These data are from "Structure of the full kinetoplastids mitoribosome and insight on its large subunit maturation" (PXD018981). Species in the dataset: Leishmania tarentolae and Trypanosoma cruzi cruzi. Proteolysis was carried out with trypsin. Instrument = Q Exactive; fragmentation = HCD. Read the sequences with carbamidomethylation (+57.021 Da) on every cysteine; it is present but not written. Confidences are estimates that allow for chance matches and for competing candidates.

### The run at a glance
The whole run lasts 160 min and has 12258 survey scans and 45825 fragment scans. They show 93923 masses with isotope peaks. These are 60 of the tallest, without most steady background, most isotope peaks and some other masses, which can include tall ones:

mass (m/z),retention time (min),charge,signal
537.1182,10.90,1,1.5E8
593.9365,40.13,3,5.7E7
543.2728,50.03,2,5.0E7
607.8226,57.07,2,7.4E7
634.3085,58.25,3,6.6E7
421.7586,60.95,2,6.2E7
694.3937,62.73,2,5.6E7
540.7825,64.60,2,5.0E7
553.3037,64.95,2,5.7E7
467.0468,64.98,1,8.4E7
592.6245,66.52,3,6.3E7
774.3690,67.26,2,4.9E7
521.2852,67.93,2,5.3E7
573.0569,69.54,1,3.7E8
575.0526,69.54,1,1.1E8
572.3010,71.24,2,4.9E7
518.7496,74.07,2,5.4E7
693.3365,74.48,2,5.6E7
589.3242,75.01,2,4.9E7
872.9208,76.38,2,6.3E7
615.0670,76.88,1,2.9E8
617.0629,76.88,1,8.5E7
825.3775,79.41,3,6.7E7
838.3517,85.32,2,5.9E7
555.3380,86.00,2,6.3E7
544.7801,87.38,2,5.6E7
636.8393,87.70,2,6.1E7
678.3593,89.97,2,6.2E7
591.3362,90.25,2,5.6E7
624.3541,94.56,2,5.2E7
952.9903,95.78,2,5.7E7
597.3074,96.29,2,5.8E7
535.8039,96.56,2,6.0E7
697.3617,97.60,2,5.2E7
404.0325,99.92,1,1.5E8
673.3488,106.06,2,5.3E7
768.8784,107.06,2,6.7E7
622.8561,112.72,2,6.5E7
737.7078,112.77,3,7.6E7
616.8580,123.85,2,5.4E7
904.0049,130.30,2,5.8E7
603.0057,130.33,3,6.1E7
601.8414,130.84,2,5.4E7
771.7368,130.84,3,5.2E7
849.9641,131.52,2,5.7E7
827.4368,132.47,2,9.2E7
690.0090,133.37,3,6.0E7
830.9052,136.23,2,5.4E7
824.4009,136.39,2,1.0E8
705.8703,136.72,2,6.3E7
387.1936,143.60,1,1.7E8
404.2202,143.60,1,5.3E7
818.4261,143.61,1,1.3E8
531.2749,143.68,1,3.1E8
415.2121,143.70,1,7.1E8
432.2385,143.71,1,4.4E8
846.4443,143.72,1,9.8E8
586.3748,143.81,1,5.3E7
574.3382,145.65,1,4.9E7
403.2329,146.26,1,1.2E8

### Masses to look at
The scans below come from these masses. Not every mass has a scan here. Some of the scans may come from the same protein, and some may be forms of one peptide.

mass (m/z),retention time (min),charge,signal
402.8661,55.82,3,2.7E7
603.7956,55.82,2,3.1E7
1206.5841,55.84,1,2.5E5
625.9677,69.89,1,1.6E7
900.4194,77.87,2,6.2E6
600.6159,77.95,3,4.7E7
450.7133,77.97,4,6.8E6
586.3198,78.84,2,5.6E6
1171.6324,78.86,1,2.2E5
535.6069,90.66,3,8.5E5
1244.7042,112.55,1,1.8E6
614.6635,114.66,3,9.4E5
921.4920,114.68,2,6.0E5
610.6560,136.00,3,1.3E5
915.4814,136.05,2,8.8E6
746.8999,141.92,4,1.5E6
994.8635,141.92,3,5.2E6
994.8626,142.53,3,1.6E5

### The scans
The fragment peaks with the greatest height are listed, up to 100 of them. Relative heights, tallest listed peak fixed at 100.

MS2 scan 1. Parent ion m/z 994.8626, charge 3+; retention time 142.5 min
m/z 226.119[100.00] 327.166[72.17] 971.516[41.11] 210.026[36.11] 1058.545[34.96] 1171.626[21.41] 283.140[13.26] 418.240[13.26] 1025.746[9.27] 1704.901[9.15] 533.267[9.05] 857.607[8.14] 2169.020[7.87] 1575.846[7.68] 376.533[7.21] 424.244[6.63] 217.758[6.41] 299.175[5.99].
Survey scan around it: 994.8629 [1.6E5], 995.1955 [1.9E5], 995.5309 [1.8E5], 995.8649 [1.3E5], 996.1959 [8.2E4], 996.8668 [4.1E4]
Peptide: VVPQTPVTEVIDEFEKLSPLIDDTAAR
Estimated probability: 0.90
Could also be: none close
Interpreted peaks:
327.166	int. PQT
971.516	y9
1058.545	y10
1171.626	y11
418.240	y4
533.267	y5
1575.846	y14

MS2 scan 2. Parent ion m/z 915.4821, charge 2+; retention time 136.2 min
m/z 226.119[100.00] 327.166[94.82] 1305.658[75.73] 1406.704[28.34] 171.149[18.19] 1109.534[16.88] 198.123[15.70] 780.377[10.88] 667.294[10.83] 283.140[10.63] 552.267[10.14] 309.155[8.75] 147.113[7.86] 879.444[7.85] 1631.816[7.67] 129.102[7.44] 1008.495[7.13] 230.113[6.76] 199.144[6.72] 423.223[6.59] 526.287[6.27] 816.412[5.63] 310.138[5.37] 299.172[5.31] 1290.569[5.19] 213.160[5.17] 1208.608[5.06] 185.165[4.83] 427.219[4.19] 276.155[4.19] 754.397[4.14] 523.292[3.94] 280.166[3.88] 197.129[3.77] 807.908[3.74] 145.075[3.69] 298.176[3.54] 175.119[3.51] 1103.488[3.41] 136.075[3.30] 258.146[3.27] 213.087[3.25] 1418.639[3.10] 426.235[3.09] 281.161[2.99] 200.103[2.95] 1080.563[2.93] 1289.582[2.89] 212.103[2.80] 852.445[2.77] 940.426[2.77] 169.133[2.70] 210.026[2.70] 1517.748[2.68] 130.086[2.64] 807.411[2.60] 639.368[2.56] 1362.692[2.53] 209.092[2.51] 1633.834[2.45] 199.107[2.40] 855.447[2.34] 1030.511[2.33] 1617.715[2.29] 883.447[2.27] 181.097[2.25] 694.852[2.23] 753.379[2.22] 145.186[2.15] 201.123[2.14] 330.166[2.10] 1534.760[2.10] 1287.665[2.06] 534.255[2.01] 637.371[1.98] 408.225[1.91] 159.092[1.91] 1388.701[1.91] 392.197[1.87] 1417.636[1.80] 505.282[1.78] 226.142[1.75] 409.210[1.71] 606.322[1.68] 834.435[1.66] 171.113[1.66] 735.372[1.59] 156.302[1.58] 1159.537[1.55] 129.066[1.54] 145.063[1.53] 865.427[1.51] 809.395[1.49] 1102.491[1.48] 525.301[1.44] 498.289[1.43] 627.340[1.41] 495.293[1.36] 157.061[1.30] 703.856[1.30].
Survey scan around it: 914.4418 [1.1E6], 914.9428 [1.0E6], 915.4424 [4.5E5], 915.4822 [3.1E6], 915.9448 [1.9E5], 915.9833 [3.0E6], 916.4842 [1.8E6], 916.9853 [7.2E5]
Peptide: VVPQTPVTEVIDEFEK
Estimated probability: 0.99
Could also be: none close
Interpreted peaks:
327.166	int. PQT
1305.658	y11
1406.704	y12
171.149	a2
1109.534	y9
780.377	y6
667.294	y5
552.267	y4
309.155	int. PQT-18
147.113	y1
879.444	y7
1631.816	y14
129.102	y1-18
1008.495	y8
199.144	b2
423.223	y3
526.287	int. PVTEV
816.412	y14(2+)
1208.608	y10
427.219	int. PVTE
276.155	y2
280.166	int. TPV-18
807.908	y14-18(2+) isotope
298.176	int. TPV
258.146	y2-18
426.235	int. VPQT
1517.748	y13-17
130.086	y1-17
807.411	y14-18(2+)
639.368	int. PVTEVI
694.852	y12-18(2+)
330.166	int. VTE
1534.760	y13
534.255	y4-18
1388.701	y12-18
525.301	b5
703.856	y12(2+)

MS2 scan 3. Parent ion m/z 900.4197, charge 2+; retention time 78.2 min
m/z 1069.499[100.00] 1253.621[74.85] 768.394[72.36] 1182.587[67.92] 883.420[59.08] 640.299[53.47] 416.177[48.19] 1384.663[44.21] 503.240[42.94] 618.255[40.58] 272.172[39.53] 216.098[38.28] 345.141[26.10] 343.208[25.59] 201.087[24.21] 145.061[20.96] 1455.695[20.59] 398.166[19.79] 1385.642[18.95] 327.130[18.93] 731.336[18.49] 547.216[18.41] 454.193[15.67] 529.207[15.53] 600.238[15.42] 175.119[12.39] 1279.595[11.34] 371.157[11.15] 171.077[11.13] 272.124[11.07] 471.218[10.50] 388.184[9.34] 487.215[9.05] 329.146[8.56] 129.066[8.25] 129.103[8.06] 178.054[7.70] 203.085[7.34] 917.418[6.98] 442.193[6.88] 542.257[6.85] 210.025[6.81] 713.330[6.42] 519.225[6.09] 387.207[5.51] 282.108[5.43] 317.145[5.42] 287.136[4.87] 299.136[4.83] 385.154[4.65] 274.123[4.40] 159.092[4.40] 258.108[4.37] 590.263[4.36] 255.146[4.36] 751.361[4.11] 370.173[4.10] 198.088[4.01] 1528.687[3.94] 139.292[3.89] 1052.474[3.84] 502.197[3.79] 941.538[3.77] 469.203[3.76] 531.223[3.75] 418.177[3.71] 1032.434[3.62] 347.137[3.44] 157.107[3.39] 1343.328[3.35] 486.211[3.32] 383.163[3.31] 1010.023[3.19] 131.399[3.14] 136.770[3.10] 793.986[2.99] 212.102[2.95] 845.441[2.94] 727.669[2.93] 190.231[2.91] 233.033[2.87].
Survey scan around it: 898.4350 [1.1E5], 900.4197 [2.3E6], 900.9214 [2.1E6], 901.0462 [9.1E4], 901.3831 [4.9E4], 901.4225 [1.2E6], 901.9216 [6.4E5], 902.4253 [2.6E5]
Peptide: SGAEAMALWDKHCAPR
Estimated probability: 0.99
Could also be: none close
Interpreted peaks:
1069.499	y8
1253.621	y10
768.394	y6
1182.587	y9
883.420	y7
640.299	y5
416.177	b5
1384.663	y11
503.240	y4
618.255	b7
272.172	y2
216.098	b3
345.141	b4
343.208	y3
201.087	int. AE
145.061	b2
1455.695	y12
398.166	b5-18
327.130	b4-18
731.336	b8
547.216	b6
529.207	b6-18
175.119	y1
1279.595	b12-18
272.124	int. AEA
388.184	a5
329.146	int. GAEA
129.066	int. GA
203.085	int. AM
917.418	b9
713.330	b8-18
519.225	a6
387.207	int. AMAL
317.145	a4
274.123	int. AMA
159.092	immonium W
258.108	int. GAE
590.263	a7
255.146	y2-17
751.361	y6-17
198.088	b3-18
1052.474	y8-17
157.107	y1-18
486.211	y4-17

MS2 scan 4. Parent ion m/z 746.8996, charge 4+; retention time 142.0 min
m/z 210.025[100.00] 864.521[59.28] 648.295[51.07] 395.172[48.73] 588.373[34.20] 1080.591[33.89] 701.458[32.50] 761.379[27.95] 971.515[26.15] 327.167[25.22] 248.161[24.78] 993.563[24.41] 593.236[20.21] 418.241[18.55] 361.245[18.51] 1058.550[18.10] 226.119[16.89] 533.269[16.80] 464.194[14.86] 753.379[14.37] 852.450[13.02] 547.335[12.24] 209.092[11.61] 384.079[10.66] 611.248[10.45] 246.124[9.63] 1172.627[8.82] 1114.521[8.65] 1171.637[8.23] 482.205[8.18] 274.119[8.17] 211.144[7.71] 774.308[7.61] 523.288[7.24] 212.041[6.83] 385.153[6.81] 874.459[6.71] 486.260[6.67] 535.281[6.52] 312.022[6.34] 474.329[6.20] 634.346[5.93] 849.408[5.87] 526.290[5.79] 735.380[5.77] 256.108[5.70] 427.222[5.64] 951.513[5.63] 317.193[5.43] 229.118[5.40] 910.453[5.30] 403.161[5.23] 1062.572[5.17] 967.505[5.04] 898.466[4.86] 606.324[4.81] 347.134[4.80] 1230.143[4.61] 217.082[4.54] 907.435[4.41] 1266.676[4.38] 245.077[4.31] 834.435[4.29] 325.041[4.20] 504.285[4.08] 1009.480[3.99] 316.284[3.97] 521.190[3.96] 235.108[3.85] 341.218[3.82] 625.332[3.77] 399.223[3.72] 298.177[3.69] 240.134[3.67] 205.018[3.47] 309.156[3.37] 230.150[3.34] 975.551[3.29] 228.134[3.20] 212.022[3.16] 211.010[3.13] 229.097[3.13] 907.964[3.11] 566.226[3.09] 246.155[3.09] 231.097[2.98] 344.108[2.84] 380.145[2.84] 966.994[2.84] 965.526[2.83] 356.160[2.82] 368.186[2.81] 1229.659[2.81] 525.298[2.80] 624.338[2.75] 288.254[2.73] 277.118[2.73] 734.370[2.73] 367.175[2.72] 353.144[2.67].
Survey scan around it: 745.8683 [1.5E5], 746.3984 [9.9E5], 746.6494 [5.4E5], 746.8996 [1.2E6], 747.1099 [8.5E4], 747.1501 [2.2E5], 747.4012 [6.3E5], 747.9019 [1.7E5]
Peptide: VVPQTPVTEVIDEFEKLSPLIDDTAAR picked at isotope +2
Estimated probability: 0.99
Could also be: none close
Interpreted peaks:
648.295	y6
761.379	y7
971.515	y9
327.167	int. PQT
418.241	y4
1058.550	y10
533.269	y5
1171.637	y11
523.288	int. PQTPV
874.459	y8
486.260	y9(2+)
526.290	int. PVTEV
427.222	int. PVTE
951.513	b9
317.193	y3
910.453	y16(2+)
521.190	int. DEFE
399.223	int. TPVT
298.177	int. TPV
309.156	int. PQT-18
246.155	y2
966.994	y17(2+)
1229.659	y22(2+)
525.298	b5
624.338	int. PQTPVT

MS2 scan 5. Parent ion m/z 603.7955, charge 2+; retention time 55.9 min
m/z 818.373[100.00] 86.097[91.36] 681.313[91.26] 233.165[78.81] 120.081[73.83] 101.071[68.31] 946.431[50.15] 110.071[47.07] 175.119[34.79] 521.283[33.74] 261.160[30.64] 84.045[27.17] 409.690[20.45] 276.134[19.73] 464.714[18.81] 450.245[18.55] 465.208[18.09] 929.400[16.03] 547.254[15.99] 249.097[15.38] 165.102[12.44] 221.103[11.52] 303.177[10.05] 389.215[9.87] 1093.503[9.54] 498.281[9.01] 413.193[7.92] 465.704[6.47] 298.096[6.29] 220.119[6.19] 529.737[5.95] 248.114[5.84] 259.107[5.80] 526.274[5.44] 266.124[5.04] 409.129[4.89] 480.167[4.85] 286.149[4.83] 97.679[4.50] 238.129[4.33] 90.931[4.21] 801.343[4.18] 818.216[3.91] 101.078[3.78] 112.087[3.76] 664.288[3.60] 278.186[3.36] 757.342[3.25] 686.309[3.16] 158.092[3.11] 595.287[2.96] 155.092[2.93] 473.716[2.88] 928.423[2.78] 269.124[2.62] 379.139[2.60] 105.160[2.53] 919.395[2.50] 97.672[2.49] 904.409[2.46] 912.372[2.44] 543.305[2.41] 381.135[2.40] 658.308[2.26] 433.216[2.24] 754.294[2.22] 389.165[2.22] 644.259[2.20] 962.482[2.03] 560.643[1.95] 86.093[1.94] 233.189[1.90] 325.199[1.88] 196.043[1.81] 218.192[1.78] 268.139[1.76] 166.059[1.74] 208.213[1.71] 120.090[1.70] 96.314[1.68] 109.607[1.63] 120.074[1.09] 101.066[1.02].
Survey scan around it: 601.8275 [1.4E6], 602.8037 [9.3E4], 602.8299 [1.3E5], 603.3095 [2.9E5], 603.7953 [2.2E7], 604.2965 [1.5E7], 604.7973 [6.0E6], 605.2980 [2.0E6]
Peptide: IFQHCAFQR
Estimated probability: 0.99
Could also be: none close
Interpreted peaks:
818.373	y6
86.097	immonium L/I
681.313	y5
233.165	a2
120.081	immonium F
101.071	immonium Q
946.431	y7
110.071	immonium H
175.119	y1
521.283	y4
261.160	b2
84.045	immonium Q-17
409.690	y6(2+)
276.134	int. FQ
450.245	y3
465.208	y7-17(2+)
929.400	y7-17
547.254	y8(2+)
303.177	y2
389.215	b3
1093.503	y8
498.281	a4
413.193	int. FQH
298.096	int. HC
526.274	b4
266.124	int. QH
286.149	y2-17
238.129	int. QH-28
801.343	y6-17
112.087	immonium R-17
664.288	y5-17
757.342	b6
686.309	b5
158.092	y1-17
595.287	parent-17(2+)
473.716	y7(2+)
904.409	b7
658.308	a5
433.216	y3-17

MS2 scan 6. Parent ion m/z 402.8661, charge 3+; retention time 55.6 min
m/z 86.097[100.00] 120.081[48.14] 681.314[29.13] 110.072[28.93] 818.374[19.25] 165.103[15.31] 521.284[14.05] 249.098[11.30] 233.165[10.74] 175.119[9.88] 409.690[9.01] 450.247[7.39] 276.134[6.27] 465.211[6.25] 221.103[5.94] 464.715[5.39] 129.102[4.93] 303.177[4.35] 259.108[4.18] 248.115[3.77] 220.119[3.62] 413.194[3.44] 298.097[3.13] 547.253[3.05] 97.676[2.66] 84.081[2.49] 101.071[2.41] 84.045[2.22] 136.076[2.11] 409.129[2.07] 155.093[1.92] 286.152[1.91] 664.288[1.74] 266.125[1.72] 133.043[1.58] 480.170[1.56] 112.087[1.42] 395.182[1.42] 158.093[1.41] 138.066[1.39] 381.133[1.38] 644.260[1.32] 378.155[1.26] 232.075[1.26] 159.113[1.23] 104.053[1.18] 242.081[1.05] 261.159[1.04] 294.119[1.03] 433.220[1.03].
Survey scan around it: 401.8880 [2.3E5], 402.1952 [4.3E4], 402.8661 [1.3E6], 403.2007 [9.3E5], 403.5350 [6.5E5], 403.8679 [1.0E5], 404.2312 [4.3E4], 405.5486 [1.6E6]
The same neutral mass as scan 5, in a different charge state and at about the same time. Recurring here: scan 5's y1, y2, y3, y4, y5, y6, y6(2+) and y8(2+).
Peptide: IFQHCAFQR
Estimated probability: 0.99
Could also be: none close
Interpreted peaks:
86.097	immonium L/I
120.081	immonium F
681.314	y5
110.072	immonium H
818.374	y6
521.284	y4
233.165	a2
175.119	y1
409.690	y6(2+)
450.247	y3
276.134	int. FQ
465.211	y7-17(2+)
303.177	y2
413.194	int. FQH
298.097	int. HC
547.253	y8(2+)
101.071	immonium Q
84.045	immonium Q-17
286.152	y2-17
664.288	y5-17
266.125	int. QH
133.043	immonium C(cam)
112.087	immonium R-17
158.093	y1-17
232.075	int. CA
261.159	b2
433.220	y3-17

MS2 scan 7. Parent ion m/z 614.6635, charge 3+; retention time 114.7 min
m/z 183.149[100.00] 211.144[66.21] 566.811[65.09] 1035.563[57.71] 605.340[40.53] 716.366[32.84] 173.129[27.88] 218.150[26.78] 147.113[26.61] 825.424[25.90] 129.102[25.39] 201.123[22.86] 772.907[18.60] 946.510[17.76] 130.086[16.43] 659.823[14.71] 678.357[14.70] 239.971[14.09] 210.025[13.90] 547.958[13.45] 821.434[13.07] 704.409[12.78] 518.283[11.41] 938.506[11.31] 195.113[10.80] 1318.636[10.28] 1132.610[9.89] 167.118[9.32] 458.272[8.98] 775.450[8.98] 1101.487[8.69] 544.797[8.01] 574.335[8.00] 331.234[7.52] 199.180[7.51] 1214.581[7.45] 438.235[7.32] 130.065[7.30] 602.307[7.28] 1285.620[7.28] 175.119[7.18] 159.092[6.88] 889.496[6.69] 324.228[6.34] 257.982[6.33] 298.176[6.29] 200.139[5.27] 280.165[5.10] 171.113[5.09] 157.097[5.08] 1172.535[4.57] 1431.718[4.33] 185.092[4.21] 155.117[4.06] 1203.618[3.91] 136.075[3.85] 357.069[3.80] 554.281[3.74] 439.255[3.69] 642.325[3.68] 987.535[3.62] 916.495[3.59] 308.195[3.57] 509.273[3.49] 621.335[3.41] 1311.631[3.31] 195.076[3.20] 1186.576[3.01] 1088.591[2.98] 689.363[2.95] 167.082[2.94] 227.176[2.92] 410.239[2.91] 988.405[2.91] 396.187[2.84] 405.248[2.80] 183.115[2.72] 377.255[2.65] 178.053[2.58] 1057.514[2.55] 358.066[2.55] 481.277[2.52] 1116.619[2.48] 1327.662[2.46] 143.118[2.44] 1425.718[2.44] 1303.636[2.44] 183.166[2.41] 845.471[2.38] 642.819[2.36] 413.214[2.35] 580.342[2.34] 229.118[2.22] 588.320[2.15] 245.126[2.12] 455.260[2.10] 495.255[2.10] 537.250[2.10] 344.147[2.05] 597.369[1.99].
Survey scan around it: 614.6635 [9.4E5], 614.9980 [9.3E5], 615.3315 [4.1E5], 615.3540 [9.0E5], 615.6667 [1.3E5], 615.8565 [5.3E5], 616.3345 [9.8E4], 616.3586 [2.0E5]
Peptide: LSPLIDDTAARDGWLAK
Estimated probability: 0.99
Could also be: none close
Interpreted peaks:
716.366	y13(2+)
173.129	a2
218.150	y2
147.113	y1
129.102	y1-18
201.123	b2
772.907	y14(2+)
130.086	y1-17
659.823	y12(2+)
547.958	y15(3+)
821.434	y15(2+)
1318.636	y12
544.797	y10(2+)
574.335	y5
331.234	y3
602.307	y11(2+)
159.092	immonium W
324.228	int. PLI
298.176	b3
200.139	y2-18
280.165	b3-18
1431.718	y13
1203.618	y11
554.281	int. PLIDD
439.255	int. PLID
987.535	y9
916.495	y8
1186.576	y11-17
1088.591	y10
689.363	y6
183.115	b2-18
845.471	y7
344.147	int. IDD
Further peaks fit a co-eluting peptide: LGLGNAVPFSVR/2 at m/z 615.35, with b2 171.113, y1 175.119, b5 455.260, y5 605.340, y6 704.409, y7 775.450, y9 946.510, y11 1116.619

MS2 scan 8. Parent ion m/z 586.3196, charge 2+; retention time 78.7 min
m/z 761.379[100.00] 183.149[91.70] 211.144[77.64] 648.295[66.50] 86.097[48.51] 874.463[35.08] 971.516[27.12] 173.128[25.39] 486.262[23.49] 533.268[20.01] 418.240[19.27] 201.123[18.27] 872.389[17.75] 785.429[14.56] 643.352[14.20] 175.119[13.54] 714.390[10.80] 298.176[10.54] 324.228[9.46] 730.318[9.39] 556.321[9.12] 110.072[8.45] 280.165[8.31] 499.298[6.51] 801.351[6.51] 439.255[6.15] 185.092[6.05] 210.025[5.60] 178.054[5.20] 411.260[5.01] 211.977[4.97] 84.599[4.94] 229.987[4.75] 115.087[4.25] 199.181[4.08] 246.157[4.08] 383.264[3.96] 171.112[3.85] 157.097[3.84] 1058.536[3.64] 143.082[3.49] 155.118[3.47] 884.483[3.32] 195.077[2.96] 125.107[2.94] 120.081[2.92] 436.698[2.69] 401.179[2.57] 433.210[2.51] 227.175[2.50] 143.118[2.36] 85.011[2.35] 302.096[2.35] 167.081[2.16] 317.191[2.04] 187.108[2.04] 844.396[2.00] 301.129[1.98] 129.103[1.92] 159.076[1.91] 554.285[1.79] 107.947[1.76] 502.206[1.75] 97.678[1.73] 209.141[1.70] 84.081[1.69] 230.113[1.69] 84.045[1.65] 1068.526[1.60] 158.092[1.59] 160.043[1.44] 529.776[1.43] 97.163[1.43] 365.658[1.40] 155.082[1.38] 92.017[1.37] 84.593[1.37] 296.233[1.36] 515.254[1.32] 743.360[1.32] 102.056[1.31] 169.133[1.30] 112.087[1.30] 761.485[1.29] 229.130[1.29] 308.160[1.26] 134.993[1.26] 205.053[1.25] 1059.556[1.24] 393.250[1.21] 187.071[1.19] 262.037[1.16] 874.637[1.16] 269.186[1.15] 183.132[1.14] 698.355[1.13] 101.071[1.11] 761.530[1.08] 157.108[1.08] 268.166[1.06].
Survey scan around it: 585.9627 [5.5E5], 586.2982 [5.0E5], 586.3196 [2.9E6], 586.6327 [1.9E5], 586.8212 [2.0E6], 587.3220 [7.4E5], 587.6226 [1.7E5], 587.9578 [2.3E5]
Relative to scan 7, this peptide measures about 670.34 Da lighter. Shared peaks include scan 7's b2 and b3. Moved by the same mass: that scan's y8 to 246.157 (y2 here), y9 to 317.191 (y3 here), y10 to 418.240 (y4 here), y11 to 533.268 (y5 here), y12 to 648.295 (y6 here).
Peptide: LSPLIDDTAAR
Estimated probability: 0.99
Could also be: none close
Interpreted peaks:
761.379	y7
183.149	int. PL-28
211.144	int. PL
648.295	y6
86.097	immonium L/I
874.463	y8
971.516	y9
173.128	a2
486.262	y9(2+)
533.268	y5
418.240	y4
201.123	b2
175.119	y1
298.176	b3
324.228	int. PLI
280.165	b3-18
439.255	int. PLID
185.092	int. SP
411.260	b4
115.087	int. AA-28
199.181	int. LI-28
246.157	y2
383.264	a4
157.097	int. SP-28
143.082	int. AA
227.175	int. LI
167.081	int. SP-18
317.191	y3
554.285	int. PLIDD
158.092	y1-17
529.776	y10(2+)
515.254	y5-18
112.087	immonium R-17
229.130	y2-17
393.250	b4-18
157.108	y1-18

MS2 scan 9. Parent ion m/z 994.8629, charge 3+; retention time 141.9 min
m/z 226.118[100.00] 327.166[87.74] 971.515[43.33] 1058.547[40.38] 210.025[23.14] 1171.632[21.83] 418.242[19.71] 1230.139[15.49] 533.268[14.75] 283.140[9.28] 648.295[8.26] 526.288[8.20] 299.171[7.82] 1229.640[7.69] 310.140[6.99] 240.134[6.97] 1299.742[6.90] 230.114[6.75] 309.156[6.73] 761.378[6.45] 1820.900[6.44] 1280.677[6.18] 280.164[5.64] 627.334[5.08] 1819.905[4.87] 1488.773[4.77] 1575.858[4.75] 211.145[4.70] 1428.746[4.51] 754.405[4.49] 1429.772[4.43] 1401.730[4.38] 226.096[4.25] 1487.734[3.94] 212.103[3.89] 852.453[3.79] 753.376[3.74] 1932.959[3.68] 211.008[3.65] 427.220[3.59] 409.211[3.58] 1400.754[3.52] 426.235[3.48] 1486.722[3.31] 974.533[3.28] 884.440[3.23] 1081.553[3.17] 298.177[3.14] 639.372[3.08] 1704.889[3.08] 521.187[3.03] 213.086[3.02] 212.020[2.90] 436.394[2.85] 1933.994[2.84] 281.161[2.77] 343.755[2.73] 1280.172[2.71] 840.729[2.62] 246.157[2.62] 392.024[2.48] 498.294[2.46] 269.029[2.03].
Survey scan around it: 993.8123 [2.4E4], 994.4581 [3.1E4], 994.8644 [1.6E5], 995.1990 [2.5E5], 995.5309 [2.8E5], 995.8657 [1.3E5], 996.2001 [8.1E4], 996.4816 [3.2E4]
The same precursor as scan 1. Shared peaks include scan 1's y4, y5, y9, y10 and y11.
Peptide: VVPQTPVTEVIDEFEKLSPLIDDTAAR
Estimated probability: 0.99
Could also be: none close
Interpreted peaks:
327.166	int. PQT
971.515	y9
1058.547	y10
1171.632	y11
418.242	y4
1230.139	y22(2+) isotope
533.268	y5
648.295	y6
526.288	int. PVTEV
1229.640	y22(2+)
1299.742	y12
309.156	int. PQT-18
761.378	y7
1820.900	y16 isotope
1280.677	y23(2+) isotope
280.164	int. TPV-18
1819.905	y16
427.220	int. PVTE
426.235	int. VPQT
298.177	int. TPV
639.372	int. PVTEVI
1704.889	y15
521.187	int. DEFE
1280.172	y23(2+)
246.157	y2

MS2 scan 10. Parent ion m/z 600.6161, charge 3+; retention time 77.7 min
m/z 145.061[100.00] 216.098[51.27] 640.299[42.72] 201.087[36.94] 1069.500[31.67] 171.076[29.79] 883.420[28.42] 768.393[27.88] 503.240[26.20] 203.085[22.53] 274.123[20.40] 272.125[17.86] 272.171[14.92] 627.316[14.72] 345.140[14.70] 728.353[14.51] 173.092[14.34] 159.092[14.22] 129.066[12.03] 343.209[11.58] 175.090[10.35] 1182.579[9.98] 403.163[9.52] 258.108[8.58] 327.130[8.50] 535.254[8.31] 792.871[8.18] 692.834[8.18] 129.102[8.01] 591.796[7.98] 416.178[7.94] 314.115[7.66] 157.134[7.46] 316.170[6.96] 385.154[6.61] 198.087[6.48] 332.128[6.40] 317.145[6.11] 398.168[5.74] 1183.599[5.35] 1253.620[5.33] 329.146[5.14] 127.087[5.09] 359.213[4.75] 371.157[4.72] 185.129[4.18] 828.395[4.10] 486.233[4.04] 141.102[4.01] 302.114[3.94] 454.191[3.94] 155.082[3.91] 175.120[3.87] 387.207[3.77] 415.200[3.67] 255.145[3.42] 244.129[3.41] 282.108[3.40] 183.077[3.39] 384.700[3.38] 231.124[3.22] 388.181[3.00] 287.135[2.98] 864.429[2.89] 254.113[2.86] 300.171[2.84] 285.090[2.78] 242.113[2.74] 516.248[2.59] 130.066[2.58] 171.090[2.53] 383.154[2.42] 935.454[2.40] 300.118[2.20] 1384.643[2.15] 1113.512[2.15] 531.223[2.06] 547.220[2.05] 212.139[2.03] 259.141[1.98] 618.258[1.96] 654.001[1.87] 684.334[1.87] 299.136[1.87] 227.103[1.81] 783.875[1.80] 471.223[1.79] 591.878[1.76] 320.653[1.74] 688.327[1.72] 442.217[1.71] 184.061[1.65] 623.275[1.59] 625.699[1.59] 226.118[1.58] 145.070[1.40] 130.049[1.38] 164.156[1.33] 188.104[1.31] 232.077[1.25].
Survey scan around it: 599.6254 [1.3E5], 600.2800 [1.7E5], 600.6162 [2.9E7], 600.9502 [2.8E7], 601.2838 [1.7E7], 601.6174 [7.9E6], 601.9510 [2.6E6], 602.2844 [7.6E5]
Same neutral mass as scan 3, in a different charge state and at about the same time. Recurring here: that scan's y3, y4, y5, y6, y7, y8, y9 and y10.
Peptide: SGAEAMALWDKHCAPR
Estimated probability: 0.99
Could also be: none close
Interpreted peaks:
145.061	b2
216.098	b3
640.299	y5
201.087	int. AE
1069.500	y8
883.420	y7
768.393	y6
503.240	y4
203.085	int. AM
274.123	int. AMA
272.125	int. AEA
272.171	y2
627.316	y10(2+)
345.140	b4
728.353	y12(2+)
173.092	int. AE-28
159.092	immonium W
129.066	int. GA
343.209	y3
175.090	int. AM-28
1182.579	y9
403.163	int. AEAM
258.108	int. GAE
327.130	b4-18
535.254	y8(2+)
792.871	y13(2+)
692.834	y11(2+)
591.796	y9(2+)
416.178	b5
314.115	int. EAM-18
157.134	int. AL-28
316.170	int. MAL
198.087	b3-18
332.128	int. EAM
317.145	a4
398.168	b5-18
1253.620	y10
329.146	int. GAEA
185.129	int. AL
828.395	y14(2+)
486.233	int. ALWD
302.114	int. WD
175.120	y1
387.207	int. AMAL
415.200	int. LWD
255.145	y2-17
244.129	int. DK
183.077	int. AE-18
384.700	y6(2+)
388.181	a5
254.113	int. AEA-18
300.171	int. LW
547.220	b6
618.258	b7
783.875	y13-18(2+)
320.653	y5(2+)
442.217	y7(2+)
623.275	y5-17
188.104	a3
232.077	int. CA

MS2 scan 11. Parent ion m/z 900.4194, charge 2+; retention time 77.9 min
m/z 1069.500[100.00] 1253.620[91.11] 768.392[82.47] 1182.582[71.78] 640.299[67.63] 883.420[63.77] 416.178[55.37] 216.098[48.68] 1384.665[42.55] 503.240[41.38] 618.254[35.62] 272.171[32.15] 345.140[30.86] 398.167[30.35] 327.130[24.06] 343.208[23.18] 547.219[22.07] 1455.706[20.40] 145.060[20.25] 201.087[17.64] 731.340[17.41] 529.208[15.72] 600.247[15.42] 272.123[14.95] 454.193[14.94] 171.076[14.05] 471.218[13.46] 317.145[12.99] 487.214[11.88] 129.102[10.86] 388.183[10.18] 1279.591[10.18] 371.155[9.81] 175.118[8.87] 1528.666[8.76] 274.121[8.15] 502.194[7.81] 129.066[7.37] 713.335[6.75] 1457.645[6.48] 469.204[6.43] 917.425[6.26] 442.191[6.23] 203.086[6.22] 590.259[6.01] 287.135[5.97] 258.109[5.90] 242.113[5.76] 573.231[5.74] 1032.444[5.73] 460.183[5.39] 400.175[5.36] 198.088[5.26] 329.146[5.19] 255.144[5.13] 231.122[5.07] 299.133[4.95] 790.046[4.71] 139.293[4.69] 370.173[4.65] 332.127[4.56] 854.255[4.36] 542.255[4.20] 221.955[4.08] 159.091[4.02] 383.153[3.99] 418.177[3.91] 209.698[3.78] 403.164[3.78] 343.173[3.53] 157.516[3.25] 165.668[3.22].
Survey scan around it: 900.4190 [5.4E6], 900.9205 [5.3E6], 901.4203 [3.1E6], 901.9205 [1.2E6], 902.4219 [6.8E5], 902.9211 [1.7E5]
The same precursor as scan 3 and at about the same time. Recurring here: scan 3's y5, y6, y7, y8, y9, y10, y11 and y12.
Peptide: SGAEAMALWDKHCAPR
Estimated probability: 0.99
Could also be: none close
Interpreted peaks:
1069.500	y8
1253.620	y10
768.392	y6
1182.582	y9
640.299	y5
883.420	y7
416.178	b5
216.098	b3
1384.665	y11
503.240	y4
618.254	b7
272.171	y2
345.140	b4
398.167	b5-18
327.130	b4-18
343.208	y3
547.219	b6
1455.706	y12
145.060	b2
201.087	int. AE
731.340	b8
529.208	b6-18
600.247	b7-18
272.123	int. AEA
317.145	a4
388.183	a5
1279.591	b12-18
175.118	y1
1528.666	b14
274.121	int. AMA
129.066	int. GA
713.335	b8-18
917.425	b9
203.086	int. AM
590.259	a7
258.109	int. GAE
1032.444	b10
198.088	b3-18
329.146	int. GAEA
255.144	y2-17
332.127	int. EAM
159.091	immonium W
403.164	int. AEAM

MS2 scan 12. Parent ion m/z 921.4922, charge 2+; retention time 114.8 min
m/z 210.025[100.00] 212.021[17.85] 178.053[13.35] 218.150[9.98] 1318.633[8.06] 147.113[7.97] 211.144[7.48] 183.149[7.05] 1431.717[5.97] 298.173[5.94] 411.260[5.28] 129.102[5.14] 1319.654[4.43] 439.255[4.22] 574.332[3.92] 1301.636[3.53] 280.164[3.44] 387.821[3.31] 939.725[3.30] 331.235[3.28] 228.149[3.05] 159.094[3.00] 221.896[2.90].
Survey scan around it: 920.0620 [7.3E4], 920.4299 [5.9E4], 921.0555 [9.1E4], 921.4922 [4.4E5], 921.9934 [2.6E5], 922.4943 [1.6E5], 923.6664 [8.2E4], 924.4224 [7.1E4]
Same neutral mass as scan 7, in a different charge state and at about the same time. Shared peaks include scan 7's b3, y1, y2, y3, y5, y12 and y13.
Peptide: LSPLIDDTAARDGWLAK
Estimated probability: 0.90
Could also be: none close
Interpreted peaks:
218.150	y2
1318.633	y12
147.113	y1
1431.717	y13
298.173	b3
411.260	b4
129.102	y1-18
439.255	int. PLID
574.332	y5
280.164	b3-18
331.235	y3
159.094	immonium W

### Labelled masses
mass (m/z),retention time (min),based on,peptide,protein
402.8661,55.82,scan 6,IFQHCAFQR,Uncharacterized protein (A0A640KLP6)
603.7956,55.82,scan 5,IFQHCAFQR,Uncharacterized protein (A0A640KLP6)
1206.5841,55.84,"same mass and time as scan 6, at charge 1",IFQHCAFQR,Uncharacterized protein (A0A640KLP6)
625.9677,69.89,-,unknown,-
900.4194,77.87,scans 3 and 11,SGAEAMALWDKHCAPR,Uncharacterized protein (A0A640KLP6)
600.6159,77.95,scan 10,SGAEAMALWDKHCAPR,Uncharacterized protein (A0A640KLP6)
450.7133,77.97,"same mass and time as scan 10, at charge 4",SGAEAMALWDKHCAPR,Uncharacterized protein (A0A640KLP6)
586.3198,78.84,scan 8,LSPLIDDTAAR,Uncharacterized protein (A0A640KLP6)
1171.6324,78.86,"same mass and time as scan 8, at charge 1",LSPLIDDTAAR,Uncharacterized protein (A0A640KLP6)
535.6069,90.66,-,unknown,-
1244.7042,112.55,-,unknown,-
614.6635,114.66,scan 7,LSPLIDDTAARDGWLAK,Uncharacterized protein (A0A640KLP6)
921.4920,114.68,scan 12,LSPLIDDTAARDGWLAK,Uncharacterized protein (A0A640KLP6)
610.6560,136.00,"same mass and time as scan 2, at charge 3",VVPQTPVTEVIDEFEK,Uncharacterized protein (A0A640KLP6)
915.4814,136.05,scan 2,VVPQTPVTEVIDEFEK,Uncharacterized protein (A0A640KLP6)
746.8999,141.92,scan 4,VVPQTPVTEVIDEFEKLSPLIDDTAAR picked at isotope +2,Uncharacterized protein (A0A640KLP6)
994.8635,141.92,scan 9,VVPQTPVTEVIDEFEKLSPLIDDTAAR,Uncharacterized protein (A0A640KLP6)
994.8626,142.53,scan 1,VVPQTPVTEVIDEFEKLSPLIDDTAAR,Uncharacterized protein (A0A640KLP6)

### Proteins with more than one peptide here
- Scans 1, 2, 3, 4, 5, 6, 7, 8, 9, 10, 11 and 12: 6 peptides of Uncharacterized protein (LtaPh_3007200, A0A640KLP6). These scans cover residues 91-148 of its 397 residues.